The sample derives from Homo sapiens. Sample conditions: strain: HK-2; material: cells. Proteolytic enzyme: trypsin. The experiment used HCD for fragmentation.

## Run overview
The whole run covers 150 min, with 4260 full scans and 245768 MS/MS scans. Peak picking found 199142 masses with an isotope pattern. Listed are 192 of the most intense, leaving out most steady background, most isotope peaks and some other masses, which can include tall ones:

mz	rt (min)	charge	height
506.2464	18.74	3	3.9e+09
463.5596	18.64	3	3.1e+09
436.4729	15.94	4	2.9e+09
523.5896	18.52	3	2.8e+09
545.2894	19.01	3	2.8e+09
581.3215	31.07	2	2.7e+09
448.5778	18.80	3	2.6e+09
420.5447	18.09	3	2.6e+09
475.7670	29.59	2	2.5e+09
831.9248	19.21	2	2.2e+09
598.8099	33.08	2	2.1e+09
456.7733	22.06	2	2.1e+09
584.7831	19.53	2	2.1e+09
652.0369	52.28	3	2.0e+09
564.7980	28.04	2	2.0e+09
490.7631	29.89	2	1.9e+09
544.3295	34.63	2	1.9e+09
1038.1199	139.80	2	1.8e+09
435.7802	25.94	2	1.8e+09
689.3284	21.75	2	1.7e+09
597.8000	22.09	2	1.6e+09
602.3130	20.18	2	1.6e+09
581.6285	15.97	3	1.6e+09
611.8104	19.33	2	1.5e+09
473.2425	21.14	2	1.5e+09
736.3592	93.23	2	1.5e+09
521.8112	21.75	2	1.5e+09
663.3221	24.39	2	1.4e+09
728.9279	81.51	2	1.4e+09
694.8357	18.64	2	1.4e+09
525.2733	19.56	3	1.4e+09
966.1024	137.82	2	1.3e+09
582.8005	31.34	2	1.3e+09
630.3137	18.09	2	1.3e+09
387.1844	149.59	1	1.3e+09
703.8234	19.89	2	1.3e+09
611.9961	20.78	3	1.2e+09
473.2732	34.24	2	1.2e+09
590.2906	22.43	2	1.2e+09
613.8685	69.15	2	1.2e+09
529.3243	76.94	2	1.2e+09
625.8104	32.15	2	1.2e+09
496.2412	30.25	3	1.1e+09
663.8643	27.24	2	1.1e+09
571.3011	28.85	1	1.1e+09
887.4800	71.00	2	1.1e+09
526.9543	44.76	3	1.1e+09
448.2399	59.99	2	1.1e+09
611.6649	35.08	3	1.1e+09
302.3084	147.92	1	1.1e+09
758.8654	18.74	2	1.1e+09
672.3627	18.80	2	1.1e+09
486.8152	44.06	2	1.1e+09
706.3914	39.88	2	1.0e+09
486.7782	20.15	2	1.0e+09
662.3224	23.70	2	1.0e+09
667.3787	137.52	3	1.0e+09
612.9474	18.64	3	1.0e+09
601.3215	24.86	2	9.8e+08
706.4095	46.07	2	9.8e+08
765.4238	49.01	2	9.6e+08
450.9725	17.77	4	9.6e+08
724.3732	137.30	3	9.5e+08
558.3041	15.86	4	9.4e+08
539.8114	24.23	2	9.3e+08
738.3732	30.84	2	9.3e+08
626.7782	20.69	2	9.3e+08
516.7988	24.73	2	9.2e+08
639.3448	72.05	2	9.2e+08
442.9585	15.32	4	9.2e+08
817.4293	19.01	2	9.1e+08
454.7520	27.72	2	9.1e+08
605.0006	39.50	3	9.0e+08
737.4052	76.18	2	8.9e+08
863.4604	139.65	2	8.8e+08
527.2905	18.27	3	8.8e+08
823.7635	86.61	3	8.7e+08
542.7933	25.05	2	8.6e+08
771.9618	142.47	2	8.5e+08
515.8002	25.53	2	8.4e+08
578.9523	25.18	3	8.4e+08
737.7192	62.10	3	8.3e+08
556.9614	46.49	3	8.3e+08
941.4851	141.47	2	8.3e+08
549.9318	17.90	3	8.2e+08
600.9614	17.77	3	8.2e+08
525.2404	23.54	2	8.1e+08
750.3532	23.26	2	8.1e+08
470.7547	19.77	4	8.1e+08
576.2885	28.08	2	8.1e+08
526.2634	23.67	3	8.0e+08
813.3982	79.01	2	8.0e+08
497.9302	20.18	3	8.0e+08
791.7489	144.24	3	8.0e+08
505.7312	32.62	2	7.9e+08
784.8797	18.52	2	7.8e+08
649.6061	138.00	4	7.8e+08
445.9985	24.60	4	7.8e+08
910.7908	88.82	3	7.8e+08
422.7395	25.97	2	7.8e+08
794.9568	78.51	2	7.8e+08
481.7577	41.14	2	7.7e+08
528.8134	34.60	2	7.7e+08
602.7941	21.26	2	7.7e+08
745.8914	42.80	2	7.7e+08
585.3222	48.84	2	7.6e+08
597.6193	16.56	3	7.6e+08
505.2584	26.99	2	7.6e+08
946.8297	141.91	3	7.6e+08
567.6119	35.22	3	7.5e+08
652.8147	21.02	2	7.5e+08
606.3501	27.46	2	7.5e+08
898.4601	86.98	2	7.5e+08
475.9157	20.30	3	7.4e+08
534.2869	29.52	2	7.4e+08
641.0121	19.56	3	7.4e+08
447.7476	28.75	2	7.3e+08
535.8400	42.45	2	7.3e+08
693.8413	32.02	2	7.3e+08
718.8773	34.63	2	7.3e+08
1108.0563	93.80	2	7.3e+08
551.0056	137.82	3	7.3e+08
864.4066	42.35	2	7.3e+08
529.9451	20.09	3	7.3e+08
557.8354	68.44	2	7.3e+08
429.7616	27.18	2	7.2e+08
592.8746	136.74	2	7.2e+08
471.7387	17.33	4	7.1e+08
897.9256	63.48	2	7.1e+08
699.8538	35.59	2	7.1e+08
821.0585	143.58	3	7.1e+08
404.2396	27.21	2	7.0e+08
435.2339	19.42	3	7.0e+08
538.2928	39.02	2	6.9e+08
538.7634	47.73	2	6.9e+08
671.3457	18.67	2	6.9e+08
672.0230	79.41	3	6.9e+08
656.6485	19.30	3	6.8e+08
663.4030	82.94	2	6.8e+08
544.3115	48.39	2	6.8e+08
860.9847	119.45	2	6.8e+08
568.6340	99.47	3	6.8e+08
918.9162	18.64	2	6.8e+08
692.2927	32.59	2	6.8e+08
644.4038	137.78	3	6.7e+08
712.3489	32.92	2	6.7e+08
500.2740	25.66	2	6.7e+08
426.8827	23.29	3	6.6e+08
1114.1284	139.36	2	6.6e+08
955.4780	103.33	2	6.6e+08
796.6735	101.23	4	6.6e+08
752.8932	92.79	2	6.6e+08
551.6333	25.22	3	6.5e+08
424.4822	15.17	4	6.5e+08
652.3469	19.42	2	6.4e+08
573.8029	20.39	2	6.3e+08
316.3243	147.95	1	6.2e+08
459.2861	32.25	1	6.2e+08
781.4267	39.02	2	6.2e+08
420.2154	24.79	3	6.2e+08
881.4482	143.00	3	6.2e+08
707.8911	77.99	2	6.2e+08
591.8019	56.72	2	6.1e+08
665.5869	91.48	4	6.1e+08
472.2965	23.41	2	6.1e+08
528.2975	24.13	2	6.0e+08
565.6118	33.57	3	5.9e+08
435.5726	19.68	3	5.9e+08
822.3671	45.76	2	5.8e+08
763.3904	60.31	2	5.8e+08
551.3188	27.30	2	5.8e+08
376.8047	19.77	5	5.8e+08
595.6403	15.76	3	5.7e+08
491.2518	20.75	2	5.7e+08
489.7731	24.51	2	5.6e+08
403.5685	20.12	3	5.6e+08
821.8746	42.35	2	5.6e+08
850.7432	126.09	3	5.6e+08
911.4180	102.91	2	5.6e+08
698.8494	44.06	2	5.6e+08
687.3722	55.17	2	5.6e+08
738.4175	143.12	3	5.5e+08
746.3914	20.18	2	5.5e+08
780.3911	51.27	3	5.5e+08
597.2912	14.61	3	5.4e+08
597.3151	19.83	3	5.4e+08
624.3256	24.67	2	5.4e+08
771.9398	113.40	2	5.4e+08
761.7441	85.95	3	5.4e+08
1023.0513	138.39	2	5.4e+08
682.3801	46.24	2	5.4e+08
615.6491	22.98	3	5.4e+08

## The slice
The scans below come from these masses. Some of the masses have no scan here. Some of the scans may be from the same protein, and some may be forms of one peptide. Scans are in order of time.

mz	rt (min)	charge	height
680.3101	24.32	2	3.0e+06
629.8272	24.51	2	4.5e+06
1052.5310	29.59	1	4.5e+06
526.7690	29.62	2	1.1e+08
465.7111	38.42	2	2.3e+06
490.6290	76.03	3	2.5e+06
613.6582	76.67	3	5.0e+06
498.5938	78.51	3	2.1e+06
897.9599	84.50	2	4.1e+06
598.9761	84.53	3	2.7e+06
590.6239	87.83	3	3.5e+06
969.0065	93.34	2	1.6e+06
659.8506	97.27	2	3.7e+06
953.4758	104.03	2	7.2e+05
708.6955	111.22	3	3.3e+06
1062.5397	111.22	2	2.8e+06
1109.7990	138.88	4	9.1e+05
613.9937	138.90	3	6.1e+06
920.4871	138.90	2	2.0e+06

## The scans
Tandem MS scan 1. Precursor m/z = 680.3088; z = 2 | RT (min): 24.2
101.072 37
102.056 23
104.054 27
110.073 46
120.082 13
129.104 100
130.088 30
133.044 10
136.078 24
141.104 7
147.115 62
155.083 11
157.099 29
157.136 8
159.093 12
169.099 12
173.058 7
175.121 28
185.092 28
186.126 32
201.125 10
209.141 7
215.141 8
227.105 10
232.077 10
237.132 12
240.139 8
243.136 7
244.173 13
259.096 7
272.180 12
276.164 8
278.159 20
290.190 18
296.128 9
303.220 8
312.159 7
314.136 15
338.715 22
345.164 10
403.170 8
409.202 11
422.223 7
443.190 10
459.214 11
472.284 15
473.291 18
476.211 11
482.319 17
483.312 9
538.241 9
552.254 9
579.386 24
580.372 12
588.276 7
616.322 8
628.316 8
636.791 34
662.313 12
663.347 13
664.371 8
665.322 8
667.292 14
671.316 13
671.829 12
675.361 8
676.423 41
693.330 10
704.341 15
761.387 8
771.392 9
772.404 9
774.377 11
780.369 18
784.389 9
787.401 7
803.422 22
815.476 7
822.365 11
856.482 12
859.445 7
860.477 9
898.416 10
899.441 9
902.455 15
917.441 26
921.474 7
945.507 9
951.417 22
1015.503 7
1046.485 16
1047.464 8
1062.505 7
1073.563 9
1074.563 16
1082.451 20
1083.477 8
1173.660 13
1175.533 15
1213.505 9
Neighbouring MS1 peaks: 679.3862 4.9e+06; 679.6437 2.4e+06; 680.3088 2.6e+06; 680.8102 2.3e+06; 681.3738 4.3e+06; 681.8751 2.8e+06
Top candidate: SPEEHLEEMMK
Confidence: confident
Annotation: y_1 (147.12), y_2 (278.16), y_3 (409.20), y_4 (538.24), y_5 (667.29), y_6 (780.37), y_7 (917.44), y_7++ (459.21), y_8 (1046.49), y_9 (1175.53), y_10++ (636.79), b_2 (185.09), b_3 (314.14), b_4 (443.19), b_6 (693.33), b_7 (822.37), b_8 (951.42), b_8++ (476.21), b_9 (1082.45), b_10 (1213.51), y_1-H2O (129.10), y_1-NH3 (130.09), b_3-H2O (296.13), a_2 (157.10), immonium E (102.06), immonium M (104.05), immonium H (110.07)

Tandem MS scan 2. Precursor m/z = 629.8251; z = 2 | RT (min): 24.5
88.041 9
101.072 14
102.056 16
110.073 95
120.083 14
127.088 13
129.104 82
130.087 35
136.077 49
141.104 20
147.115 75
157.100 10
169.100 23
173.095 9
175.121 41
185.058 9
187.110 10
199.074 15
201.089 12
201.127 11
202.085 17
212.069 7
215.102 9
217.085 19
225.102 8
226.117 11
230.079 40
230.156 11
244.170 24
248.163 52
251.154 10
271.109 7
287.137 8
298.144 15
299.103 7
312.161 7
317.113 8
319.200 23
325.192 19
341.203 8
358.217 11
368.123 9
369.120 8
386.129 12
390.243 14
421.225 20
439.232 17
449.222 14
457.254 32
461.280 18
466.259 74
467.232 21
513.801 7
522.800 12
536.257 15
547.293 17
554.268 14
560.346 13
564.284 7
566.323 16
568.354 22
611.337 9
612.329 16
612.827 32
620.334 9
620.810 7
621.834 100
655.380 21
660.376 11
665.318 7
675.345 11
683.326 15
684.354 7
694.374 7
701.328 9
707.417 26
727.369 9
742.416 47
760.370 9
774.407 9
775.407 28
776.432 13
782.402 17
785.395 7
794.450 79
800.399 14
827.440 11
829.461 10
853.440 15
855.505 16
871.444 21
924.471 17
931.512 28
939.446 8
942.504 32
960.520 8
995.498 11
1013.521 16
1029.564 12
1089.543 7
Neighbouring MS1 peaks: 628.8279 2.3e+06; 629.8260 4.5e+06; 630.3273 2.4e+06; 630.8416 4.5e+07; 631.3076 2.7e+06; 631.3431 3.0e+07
Top candidate: DNSSLSSPLNPK
Confidence: confident
Annotation: y_1 (147.12), y_2 (244.17), y_3 (358.22), y_5 (568.35), y_6 (655.38), y_7 (742.42), y_8 (855.51), y_10 (1029.56), b_2 (230.08), b_3 (317.11), y_1-H2O (129.10), y_1-NH3 (130.09), b_2-H2O (212.07), b_3-H2O (299.10), b_4-H2O (386.13), a_1 (88.04), a_2 (202.09), parent-H2O++ (620.81)

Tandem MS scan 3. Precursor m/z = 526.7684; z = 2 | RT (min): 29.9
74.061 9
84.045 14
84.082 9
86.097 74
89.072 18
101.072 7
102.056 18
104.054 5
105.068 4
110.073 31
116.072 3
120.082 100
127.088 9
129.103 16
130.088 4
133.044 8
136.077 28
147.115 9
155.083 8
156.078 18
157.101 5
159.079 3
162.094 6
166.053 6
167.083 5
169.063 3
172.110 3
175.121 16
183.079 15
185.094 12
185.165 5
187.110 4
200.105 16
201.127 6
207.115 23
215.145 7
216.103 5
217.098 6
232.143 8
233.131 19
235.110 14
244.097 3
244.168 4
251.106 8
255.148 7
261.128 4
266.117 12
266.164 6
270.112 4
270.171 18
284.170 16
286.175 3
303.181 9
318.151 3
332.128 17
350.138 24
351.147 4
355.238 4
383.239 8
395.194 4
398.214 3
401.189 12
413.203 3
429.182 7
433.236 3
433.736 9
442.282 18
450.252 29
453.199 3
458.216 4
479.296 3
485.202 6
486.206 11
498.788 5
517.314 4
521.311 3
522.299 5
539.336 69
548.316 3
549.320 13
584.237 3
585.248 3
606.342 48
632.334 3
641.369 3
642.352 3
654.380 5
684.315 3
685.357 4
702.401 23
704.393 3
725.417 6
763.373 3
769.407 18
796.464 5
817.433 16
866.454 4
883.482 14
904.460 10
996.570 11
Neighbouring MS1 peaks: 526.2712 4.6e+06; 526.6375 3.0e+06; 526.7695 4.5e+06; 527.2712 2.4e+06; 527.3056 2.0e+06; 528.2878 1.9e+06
Top candidate: EGPYGVFAGR
Confidence: confident
Annotation: y_1 (175.12), y_2 (232.14), y_3 (303.18), y_4 (450.25), y_5 (549.32), y_6 (606.34), y_7 (769.41), y_8 (866.45), y_8++ (433.74), b_2-H2O (169.06), b_3-H2O (266.12), b_4-H2O (429.18), b_5-H2O (486.21), a_1 (102.06), a_2 (159.08), internal GPY (318.15), immonium E-H2O (84.05), immonium F (120.08), immonium Y (136.08)

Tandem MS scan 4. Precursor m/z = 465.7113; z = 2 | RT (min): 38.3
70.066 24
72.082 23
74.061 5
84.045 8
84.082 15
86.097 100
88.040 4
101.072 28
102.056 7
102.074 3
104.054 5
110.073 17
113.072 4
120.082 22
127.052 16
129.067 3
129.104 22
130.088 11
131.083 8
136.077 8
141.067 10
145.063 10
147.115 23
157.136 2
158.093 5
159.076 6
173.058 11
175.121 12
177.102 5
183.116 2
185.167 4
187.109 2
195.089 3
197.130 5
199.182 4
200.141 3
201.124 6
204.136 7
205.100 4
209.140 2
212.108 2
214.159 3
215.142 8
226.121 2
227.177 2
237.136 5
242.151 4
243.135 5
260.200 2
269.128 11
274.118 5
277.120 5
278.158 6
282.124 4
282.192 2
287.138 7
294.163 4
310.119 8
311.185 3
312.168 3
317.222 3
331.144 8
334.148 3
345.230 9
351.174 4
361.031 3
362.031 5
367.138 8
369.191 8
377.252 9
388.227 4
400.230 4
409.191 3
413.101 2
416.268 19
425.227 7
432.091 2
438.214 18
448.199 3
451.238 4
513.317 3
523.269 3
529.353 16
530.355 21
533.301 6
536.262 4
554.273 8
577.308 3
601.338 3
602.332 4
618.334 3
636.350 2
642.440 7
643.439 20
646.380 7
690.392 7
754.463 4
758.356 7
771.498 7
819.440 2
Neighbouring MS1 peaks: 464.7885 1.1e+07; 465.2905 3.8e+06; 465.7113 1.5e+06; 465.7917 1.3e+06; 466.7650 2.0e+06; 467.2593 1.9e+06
Top candidate: GDGFEFMK
Confidence: fairly confident
Annotation: y_1 (147.12), y_2 (278.16), y_3 (425.23), y_4 (554.27), y_5++ (351.17), y_6 (758.36), b_2 (173.06), y_1-H2O (129.10), y_1-NH3 (130.09), y_4-H2O (536.26), y_4-NH3++ (269.13), a_2 (145.06), immonium E-H2O (84.05), immonium K-NH3 (84.08), immonium D (88.04), immonium E (102.06), immonium M (104.05), immonium F (120.08)

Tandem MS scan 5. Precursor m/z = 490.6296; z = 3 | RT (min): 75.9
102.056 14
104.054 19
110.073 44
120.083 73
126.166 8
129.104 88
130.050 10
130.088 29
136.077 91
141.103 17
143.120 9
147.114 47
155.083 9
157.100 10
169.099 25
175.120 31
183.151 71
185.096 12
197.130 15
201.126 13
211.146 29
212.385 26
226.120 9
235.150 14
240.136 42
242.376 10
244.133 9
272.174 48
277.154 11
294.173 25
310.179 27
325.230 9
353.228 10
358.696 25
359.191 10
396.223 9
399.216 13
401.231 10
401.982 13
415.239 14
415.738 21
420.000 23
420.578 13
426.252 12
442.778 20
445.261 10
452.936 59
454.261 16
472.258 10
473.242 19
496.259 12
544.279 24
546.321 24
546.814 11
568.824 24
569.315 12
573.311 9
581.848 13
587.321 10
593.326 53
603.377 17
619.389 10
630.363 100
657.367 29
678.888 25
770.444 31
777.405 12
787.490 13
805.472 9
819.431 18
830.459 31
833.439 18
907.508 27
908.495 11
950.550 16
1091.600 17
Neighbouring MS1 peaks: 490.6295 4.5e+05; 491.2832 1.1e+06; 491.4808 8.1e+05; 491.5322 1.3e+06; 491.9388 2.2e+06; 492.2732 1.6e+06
Top candidate: LPPAALHLIAYYK
Confidence: confident
Annotation: y_1 (147.11), y_2 (310.18), y_3 (473.24), y_4 (544.28), y_5 (657.37), y_6 (770.44), y_7 (907.51), y_7++ (454.26), y_9++ (546.32), y_10++ (581.85), y_11++ (630.36), y_11+++ (420.58), y_12++ (678.89), b_2 (211.15), y_1-H2O (129.10), y_1-NH3 (130.09), a_2 (183.15), internal PAA (240.14), immonium H (110.07), immonium Y (136.08)

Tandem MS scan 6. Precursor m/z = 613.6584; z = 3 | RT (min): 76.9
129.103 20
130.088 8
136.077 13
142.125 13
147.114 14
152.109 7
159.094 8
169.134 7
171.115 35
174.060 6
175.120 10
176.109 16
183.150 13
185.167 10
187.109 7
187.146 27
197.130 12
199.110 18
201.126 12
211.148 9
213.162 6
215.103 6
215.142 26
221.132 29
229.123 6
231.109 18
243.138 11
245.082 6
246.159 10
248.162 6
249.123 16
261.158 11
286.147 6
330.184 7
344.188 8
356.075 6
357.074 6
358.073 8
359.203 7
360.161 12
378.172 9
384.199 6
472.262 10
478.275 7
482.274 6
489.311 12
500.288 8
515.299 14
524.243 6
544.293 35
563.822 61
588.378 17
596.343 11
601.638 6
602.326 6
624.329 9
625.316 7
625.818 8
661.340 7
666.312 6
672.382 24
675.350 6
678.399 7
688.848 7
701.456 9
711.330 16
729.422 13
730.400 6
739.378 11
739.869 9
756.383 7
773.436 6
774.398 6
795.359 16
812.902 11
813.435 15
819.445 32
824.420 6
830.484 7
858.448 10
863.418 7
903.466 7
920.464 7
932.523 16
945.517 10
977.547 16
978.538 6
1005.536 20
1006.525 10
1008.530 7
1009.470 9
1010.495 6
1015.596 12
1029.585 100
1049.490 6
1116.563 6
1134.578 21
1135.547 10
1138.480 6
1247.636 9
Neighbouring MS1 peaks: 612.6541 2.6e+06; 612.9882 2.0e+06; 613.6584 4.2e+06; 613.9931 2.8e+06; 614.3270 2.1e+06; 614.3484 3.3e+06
Top candidate: APPVDDAEVDELVLQTK
Confidence: fairly confident
Annotation: y_1 (147.11), y_2 (248.16), y_4 (489.31), y_5 (588.38), y_6 (701.46), y_7 (830.48), y_8 (945.52), b_7 (666.31), b_8 (795.36), b_10 (1009.47), b_11 (1138.48), y_1-H2O (129.10), y_1-NH3 (130.09)

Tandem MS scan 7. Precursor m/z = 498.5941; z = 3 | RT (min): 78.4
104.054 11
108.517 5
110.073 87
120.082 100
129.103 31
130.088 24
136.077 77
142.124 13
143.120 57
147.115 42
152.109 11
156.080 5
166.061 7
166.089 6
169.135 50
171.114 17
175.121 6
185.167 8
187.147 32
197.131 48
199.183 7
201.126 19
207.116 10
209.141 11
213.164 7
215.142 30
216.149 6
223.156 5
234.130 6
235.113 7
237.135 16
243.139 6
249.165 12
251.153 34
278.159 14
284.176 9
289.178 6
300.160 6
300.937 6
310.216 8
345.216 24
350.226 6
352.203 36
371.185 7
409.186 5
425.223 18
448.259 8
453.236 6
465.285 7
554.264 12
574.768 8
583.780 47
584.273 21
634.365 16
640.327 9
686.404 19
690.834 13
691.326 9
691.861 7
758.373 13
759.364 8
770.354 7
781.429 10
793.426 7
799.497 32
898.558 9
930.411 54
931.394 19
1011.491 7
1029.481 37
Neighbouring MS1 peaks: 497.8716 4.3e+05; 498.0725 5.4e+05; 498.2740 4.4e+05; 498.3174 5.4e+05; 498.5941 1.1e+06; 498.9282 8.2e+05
Compared with scan 4, the neutral mass is about 563.35 Da heavier. The peaks in common include scan 4's y_1, y_2, y_3, y_4 and y_6.
Top candidate: LTLHVGDGFEFMK
Confidence: confident
Annotation: y_1 (147.12), y_2 (278.16), y_3 (425.22), y_4 (554.26), y_6 (758.37), y_8 (930.41), y_9 (1029.48), y_10++ (583.78), y_11++ (640.33), y_12++ (690.83), b_2 (215.14), b_4 (465.29), b_8 (793.43), y_1-H2O (129.10), y_1-NH3 (130.09), y_10-H2O++ (574.77), b_2-H2O (197.13), b_3-H2O (310.22), a_2 (187.15), internal HV-CO (209.14), internal LH-CO (223.16), internal HV (237.14), internal LH (251.15), internal TLH (352.20), internal HVGD (409.19), immonium M (104.05), immonium H (110.07), immonium F (120.08)

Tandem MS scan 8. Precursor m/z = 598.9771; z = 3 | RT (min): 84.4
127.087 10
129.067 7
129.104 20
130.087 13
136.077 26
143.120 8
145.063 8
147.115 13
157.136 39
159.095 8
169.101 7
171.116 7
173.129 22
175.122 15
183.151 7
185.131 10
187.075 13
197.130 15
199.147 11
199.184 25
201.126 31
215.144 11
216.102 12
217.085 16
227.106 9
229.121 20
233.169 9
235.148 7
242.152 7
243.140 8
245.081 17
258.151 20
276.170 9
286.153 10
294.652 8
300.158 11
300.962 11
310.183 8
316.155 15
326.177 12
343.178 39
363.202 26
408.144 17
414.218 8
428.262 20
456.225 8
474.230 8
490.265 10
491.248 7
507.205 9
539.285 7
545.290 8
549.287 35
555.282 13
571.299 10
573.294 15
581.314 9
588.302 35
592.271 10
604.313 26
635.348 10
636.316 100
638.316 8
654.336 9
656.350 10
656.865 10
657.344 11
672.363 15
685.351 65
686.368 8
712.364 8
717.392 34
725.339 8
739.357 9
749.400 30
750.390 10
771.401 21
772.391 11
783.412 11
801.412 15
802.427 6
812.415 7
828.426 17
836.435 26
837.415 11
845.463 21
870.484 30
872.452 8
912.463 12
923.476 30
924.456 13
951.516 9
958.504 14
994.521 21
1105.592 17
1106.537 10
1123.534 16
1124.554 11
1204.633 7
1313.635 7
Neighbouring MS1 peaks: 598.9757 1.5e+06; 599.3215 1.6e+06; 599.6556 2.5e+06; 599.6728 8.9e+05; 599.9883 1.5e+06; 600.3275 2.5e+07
Top candidate: SGLSEVVEASSLSWSTR
Confidence: confident
Annotation: y_1 (175.12), y_2 (276.17), y_3 (363.20), y_4 (549.29), y_5 (636.32), y_6 (749.40), y_7 (836.44), y_8 (923.48), y_9 (994.52), y_10 (1123.53), b_2 (145.06), b_3 (258.15), b_5 (474.23), b_6 (573.29), b_7 (672.36), b_8 (801.41), b_9 (872.45), y_10-NH3 (1106.54), y_11-H2O (1204.63), b_6-H2O (555.28), b_8-H2O (783.41), internal VEA (300.16), internal SEV (316.16), immonium W (159.10)

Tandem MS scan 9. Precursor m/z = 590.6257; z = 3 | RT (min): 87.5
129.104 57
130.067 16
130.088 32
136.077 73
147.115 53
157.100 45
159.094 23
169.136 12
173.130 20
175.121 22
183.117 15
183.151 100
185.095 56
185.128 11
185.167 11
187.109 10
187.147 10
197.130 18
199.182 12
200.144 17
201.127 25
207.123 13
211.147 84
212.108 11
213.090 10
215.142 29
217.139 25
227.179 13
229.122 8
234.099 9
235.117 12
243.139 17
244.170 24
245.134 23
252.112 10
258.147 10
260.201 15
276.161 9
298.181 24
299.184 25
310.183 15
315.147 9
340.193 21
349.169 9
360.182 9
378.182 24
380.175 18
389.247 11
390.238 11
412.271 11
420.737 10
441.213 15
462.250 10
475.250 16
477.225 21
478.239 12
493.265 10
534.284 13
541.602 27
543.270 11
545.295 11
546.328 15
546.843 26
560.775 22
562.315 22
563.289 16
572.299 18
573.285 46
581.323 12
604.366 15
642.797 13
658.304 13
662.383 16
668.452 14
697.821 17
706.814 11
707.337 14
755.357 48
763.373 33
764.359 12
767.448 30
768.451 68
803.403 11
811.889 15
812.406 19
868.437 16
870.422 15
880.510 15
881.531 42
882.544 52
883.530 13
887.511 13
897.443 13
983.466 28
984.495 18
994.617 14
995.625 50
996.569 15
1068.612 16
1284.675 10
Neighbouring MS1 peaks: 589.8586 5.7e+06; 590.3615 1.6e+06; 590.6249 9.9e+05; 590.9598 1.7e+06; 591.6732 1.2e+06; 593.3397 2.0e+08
Top candidate: FPIEYHDIWQMYK
Confidence: confident
Annotation: y_1 (147.12), y_3 (441.21), y_5 (755.36), y_5++ (378.18), y_6 (868.44), y_7 (983.47), y_8++ (560.78), y_10++ (706.81), y_11++ (763.37), y_12++ (811.89), y_1-H2O (129.10), y_1-NH3 (130.09), y_10-H2O++ (697.82), immonium Y (136.08), immonium W (159.09)

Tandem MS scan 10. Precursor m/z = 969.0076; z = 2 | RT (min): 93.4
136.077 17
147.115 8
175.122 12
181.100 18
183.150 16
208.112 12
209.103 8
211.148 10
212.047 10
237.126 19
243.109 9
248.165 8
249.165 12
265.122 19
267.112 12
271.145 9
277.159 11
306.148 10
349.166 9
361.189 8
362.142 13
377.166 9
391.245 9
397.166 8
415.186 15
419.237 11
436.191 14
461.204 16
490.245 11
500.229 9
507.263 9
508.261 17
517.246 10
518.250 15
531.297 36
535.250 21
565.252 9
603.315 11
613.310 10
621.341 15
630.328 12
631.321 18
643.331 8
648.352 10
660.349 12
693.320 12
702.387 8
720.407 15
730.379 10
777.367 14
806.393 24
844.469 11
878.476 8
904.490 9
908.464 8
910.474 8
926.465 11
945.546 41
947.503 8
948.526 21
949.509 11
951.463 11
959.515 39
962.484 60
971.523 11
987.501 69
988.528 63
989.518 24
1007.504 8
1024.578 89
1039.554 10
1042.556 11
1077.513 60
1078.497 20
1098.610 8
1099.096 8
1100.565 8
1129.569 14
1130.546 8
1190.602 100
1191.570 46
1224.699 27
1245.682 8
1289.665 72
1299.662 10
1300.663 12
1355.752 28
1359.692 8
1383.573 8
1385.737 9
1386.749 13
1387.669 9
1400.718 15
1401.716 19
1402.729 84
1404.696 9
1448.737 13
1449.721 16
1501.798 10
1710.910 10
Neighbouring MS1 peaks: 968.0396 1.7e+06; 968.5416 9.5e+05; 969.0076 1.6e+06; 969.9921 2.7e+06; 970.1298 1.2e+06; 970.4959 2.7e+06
Top candidate: TYGNVLVLDGVIQC[Carbamidomethyl]TER
Confidence: confident
Annotation: y_1 (175.12), y_4 (565.25), y_6 (806.39), y_8 (962.48), y_9 (1077.51), y_10 (1190.60), y_11 (1289.67), b_2 (265.12), b_4 (436.19), b_5 (535.25), b_6 (648.35), y_12-NH3 (1385.74), b_5-H2O (517.25), b_6-H2O (630.33), b_6-NH3 (631.32), b_7-NH3 (730.38), b_13-NH3 (1355.75), a_2 (237.13), a_5 (507.26), internal GNV (271.15), immonium Y (136.08), y_12-NH3 isotope (1386.75)

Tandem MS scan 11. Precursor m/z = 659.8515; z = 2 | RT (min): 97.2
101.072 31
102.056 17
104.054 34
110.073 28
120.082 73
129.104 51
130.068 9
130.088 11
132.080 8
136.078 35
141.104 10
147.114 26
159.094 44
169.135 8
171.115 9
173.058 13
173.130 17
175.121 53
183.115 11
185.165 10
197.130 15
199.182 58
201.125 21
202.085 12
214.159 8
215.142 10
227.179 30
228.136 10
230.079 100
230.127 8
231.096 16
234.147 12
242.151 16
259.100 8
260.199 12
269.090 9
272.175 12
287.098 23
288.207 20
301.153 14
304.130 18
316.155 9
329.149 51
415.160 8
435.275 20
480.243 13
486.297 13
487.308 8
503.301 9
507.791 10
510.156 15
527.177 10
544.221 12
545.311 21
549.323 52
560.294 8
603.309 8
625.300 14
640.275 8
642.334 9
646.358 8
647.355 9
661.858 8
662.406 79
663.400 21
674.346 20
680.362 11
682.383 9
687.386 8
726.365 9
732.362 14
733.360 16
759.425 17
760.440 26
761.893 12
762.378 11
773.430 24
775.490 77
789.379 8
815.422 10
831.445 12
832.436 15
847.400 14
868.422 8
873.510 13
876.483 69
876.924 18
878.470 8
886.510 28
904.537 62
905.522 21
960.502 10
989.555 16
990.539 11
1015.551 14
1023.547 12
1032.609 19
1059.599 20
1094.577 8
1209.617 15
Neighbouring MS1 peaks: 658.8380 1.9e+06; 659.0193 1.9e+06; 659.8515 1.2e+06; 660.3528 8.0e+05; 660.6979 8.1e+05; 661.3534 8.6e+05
Top candidate: DGNQELLNFLR
Confidence: confident
Annotation: y_1 (175.12), y_2 (288.21), y_3 (435.28), y_4 (549.32), y_5 (662.41), y_6 (775.49), y_7 (904.54), y_8 (1032.61), b_2 (173.06), b_3 (287.10), b_4 (415.16), y_7-H2O (886.51), y_8-H2O++ (507.79), b_3-H2O (269.09), b_5-NH3 (527.18), b_6-NH3 (640.28), immonium Q (101.07), immonium E (102.06), immonium F (120.08)

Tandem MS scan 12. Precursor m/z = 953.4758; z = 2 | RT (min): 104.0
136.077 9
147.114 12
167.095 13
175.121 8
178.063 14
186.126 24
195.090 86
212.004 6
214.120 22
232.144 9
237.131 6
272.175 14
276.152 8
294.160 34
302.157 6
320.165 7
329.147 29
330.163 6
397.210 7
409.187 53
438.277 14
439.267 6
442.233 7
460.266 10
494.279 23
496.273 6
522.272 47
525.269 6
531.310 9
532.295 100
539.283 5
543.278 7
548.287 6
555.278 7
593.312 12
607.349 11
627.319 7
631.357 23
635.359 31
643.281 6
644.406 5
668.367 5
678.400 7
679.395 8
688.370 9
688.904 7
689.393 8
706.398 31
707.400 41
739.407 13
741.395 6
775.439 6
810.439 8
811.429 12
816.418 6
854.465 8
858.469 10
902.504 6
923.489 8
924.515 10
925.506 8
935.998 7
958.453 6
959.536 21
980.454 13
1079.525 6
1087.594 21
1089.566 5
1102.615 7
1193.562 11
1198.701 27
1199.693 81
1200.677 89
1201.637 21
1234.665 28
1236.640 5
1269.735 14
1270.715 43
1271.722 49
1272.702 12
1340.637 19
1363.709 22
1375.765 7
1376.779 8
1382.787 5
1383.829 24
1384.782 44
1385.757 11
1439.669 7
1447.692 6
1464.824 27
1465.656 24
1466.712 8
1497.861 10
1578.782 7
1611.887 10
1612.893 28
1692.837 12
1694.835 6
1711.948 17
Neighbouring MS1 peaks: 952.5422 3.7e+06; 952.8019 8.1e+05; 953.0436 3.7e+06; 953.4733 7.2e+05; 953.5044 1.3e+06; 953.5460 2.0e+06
Top candidate: FATFVFNVFDENKDGR
Confidence: fairly confident
Annotation: y_1 (175.12), y_2 (232.14), y_8 (980.45), y_9 (1079.53), y_10 (1193.56), y_11 (1340.64), b_3 (320.17), b_3-H2O (302.16), b_5-H2O (548.29)
Likely interfering peptide: GHVDILAPTVQELAALEK, 2+, precursor 952.54. Ions: y_1 (147.11), b_2 (195.09), b_3 (294.16), b_4 (409.19), b_5 (522.27), b_6 (635.36), y_6 (644.41), b_7 (706.40)

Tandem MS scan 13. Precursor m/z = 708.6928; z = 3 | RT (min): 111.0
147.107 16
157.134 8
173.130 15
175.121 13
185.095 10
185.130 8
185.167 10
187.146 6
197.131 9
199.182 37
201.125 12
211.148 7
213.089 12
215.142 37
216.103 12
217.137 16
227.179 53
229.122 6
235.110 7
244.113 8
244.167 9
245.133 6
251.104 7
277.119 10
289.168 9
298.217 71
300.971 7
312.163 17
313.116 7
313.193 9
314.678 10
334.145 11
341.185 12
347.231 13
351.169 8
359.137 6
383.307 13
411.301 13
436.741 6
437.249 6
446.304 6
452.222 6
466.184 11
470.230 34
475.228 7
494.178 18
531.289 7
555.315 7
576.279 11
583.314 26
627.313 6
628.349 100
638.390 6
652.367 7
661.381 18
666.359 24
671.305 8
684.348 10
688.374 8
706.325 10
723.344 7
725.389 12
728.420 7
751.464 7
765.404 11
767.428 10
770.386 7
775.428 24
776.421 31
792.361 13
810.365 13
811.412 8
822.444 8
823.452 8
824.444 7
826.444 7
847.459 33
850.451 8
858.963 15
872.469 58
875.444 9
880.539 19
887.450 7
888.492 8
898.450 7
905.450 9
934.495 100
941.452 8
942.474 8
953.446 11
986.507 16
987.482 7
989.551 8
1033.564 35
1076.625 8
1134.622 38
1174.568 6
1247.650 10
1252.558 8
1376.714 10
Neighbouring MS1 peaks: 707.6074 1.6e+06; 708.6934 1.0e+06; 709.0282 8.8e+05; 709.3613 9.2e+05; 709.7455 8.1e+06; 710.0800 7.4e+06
Top candidate: DPVYTFSISQNPFPIENR
Confidence: confident
Annotation: y_1 (175.12), y_2 (289.17), y_4 (531.29), y_5 (628.35), y_5++ (314.68), y_6 (775.43), y_7 (872.47), y_7++ (436.74), y_8 (986.51), b_2 (213.09), b_3 (312.16), b_4 (475.23), b_5 (576.28), b_6 (723.34), b_7 (810.37), y_15-NH3++ (898.45), b_7-H2O (792.36), b_8-H2O (905.45), a_2 (185.10)

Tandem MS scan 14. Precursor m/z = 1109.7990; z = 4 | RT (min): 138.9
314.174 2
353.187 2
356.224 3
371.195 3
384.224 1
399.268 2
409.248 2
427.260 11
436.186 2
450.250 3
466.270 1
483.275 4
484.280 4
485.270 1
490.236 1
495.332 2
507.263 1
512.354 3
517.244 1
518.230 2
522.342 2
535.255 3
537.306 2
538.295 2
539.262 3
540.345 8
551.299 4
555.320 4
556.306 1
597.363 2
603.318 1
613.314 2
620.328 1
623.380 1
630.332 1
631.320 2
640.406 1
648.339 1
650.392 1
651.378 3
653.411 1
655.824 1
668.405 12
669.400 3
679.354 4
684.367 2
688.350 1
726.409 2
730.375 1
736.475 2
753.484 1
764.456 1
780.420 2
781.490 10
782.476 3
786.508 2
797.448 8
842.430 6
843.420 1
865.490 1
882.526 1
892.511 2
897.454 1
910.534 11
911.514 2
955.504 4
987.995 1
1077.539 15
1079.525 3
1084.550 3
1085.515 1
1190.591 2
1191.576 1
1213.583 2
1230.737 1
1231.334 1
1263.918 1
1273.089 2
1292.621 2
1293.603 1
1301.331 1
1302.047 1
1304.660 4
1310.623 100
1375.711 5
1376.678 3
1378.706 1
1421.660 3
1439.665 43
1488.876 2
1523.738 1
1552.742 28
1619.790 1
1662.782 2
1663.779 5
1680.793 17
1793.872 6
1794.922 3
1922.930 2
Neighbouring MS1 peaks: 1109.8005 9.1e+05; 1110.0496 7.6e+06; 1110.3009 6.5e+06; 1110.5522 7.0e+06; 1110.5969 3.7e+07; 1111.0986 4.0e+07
Relative to scan 10, this peptide measures about 2499.17 Da heavier. Recurring here: that scan's b_4, b_5 and b_6.
Top candidate: TYGNVLVLDGVIQC[Carbamidomethyl]TERDEFSYQEMIANLPLC[Carbamidomethyl]SHPNPR
Confidence: fairly confident
Annotation: y_4 (483.28), y_5 (620.33), y_9 (1077.54), y_9++ (539.26), y_10 (1190.59), y_11 (1304.66), y_12 (1375.71), y_12++ (688.35), y_14 (1619.79), b_4 (436.19), b_5 (535.26), b_6 (648.34), y_12-H2O++ (679.35), b_5-H2O (517.24), b_5-NH3 (518.23), b_6-H2O (630.33), b_6-NH3 (631.32), b_7-NH3 (730.38), a_5 (507.26)
Likely interfering peptide: ALLELQLEPEELYQTFQR, 2+, precursor 1110.60. Ions: b_4 (427.26), y_3 (450.25), b_5 (540.35), y_4 (551.30), b_6 (668.41), b_7 (781.49), b_8 (910.53), y_7 (955.50), y_8 (1084.55)

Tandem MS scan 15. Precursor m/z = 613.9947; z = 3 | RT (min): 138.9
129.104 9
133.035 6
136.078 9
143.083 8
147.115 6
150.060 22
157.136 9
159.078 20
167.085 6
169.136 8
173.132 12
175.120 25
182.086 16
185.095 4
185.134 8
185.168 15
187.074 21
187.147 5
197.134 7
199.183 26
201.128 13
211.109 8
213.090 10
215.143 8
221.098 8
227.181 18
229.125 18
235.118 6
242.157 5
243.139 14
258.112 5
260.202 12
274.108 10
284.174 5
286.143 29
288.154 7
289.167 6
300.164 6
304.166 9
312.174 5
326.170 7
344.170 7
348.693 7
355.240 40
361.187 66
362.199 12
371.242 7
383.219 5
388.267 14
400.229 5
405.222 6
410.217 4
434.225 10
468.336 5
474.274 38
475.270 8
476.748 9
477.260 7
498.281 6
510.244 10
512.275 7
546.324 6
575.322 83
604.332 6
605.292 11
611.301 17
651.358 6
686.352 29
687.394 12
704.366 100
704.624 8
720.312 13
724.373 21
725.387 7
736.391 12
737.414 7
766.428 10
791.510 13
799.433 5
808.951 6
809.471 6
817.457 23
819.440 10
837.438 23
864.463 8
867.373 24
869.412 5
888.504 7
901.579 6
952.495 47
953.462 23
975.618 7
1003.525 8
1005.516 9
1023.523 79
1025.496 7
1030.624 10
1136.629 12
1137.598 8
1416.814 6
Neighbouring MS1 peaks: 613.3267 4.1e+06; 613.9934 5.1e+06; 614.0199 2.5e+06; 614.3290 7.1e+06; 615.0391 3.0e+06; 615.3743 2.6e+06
Top candidate: DASVHTLLDALETLGER
Confidence: confident
Annotation: y_1 (175.12), y_2 (304.17), y_3 (361.19), y_4 (474.27), y_5 (575.32), y_6 (704.37), y_7 (817.46), y_9 (1003.53), b_2 (187.07), b_3 (274.11), b_5 (510.24), b_7 (724.37), b_9 (952.50), b_9++ (476.75), b_10 (1023.52), y_4-NH3++ (229.13), y_6-H2O (686.35), y_6-NH3++ (344.17), y_7-H2O (799.43), y_7-H2O++ (400.23), b_8-H2O (819.44), b_10-H2O (1005.52), a_2 (159.08), internal TL-CO (187.15), internal LL-CO (199.18), internal TL (215.14), internal LL (227.18), internal LE (243.14)

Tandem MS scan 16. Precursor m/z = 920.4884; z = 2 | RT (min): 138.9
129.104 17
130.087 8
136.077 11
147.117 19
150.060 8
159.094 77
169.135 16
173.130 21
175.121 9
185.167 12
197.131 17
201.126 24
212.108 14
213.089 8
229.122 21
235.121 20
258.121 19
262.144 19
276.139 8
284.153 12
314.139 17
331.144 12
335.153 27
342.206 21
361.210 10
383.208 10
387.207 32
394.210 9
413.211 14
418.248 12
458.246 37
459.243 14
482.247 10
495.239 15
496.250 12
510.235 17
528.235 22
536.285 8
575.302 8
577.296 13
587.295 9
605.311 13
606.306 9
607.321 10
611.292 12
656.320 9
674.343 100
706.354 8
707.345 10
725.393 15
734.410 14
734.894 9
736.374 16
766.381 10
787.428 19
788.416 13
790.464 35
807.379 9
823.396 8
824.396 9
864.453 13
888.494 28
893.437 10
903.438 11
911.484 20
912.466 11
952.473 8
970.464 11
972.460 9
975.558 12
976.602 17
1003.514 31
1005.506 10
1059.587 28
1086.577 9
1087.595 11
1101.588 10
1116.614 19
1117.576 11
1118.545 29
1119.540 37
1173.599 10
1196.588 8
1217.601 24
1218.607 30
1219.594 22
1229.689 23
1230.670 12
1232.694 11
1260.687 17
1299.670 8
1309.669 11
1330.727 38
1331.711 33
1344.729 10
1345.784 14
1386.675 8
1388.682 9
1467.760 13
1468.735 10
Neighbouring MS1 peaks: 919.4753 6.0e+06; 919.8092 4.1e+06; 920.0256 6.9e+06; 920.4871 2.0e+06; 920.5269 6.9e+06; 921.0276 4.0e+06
The same neutral mass as scan 15, at another charge and at about the same time. Recurring here: scan 15's b_5, b_9, y_1 and y_9.
Top candidate: DASVHTLLDALETLGER
Confidence: fairly confident
Annotation: y_1 (175.12), y_8 (888.49), y_9 (1003.51), y_10 (1116.61), y_11 (1229.69), y_12 (1330.73), y_13 (1467.76), y_13++ (734.41), b_5 (510.24), b_6 (611.29), b_9 (952.47), y_13-H2O++ (725.39), b_7-H2O (706.35), b_10-H2O (1005.51), parent-H2O++ (911.48)
Likely interfering peptide: SIWAFGPDATGPNILVDDTLPSEVDK, 3+, precursor 919.81. Ions: b_2 (201.13), y_2 (262.14), y_3 (361.21), b_3 (387.21), b_4 (458.25), b_5 (605.31), y_6 (674.34), y_7 (787.43), y_11 (1217.60)

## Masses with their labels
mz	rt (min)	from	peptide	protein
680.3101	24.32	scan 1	SPEEHLEEMMK	BAZ1B
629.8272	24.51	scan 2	DNSSLSSPLNPK	BAZ1B
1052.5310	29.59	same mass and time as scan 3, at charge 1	EGPYGVFAGR	PGRMC1
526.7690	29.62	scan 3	EGPYGVFAGR	PGRMC1
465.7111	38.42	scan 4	GDGFEFMK	SRM
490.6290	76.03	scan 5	LPPAALHLIAYYK	BAZ1B
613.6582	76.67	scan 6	APPVDDAEVDELVLQTK	BAZ1B
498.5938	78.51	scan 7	LTLHVGDGFEFMK	SRM
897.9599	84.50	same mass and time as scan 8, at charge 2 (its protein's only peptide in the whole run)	SGLSEVVEASSLSWSTR	SFT2D2 (rests on one peptide)
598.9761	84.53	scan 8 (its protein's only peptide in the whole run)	SGLSEVVEASSLSWSTR	SFT2D2 (rests on one peptide)
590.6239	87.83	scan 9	FPIEYHDIWQMYK	RRM2
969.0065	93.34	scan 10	TYGNVLVLDGVIQC[Carbamidomethyl]TER	SRM
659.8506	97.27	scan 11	DGNQELLNFLR	BAZ1B
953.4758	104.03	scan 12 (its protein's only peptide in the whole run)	FATFVFNVFDENKDGR	NCS1 (rests on one peptide)
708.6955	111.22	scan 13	DPVYTFSISQNPFPIENR	NPLOC4
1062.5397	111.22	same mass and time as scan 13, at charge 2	DPVYTFSISQNPFPIENR	NPLOC4
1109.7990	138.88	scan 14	TYGNVLVLDGVIQC[Carbamidomethyl]TERDEFSYQEMIANLPLC[Carbamidomethyl]SHPNPR	SRM
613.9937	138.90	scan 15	DASVHTLLDALETLGER	TNFRSF10B
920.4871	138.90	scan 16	DASVHTLLDALETLGER	TNFRSF10B

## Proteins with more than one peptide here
- Scans 1, 2, 5, 6 and 11: 5 peptides of Tyrosine-protein kinase BAZ1B (BAZ1B, Q9UIG0). These scans cover residues 324-335, 361-371, 471-483, 1046-1056 and 1319-1335 of its 1483 residues.
- Scans 4, 7, 10 and 14: 4 peptides of Spermidine synthase (SRM, P19623). These scans cover residues 58-95 and 149-161 of its 302 residues.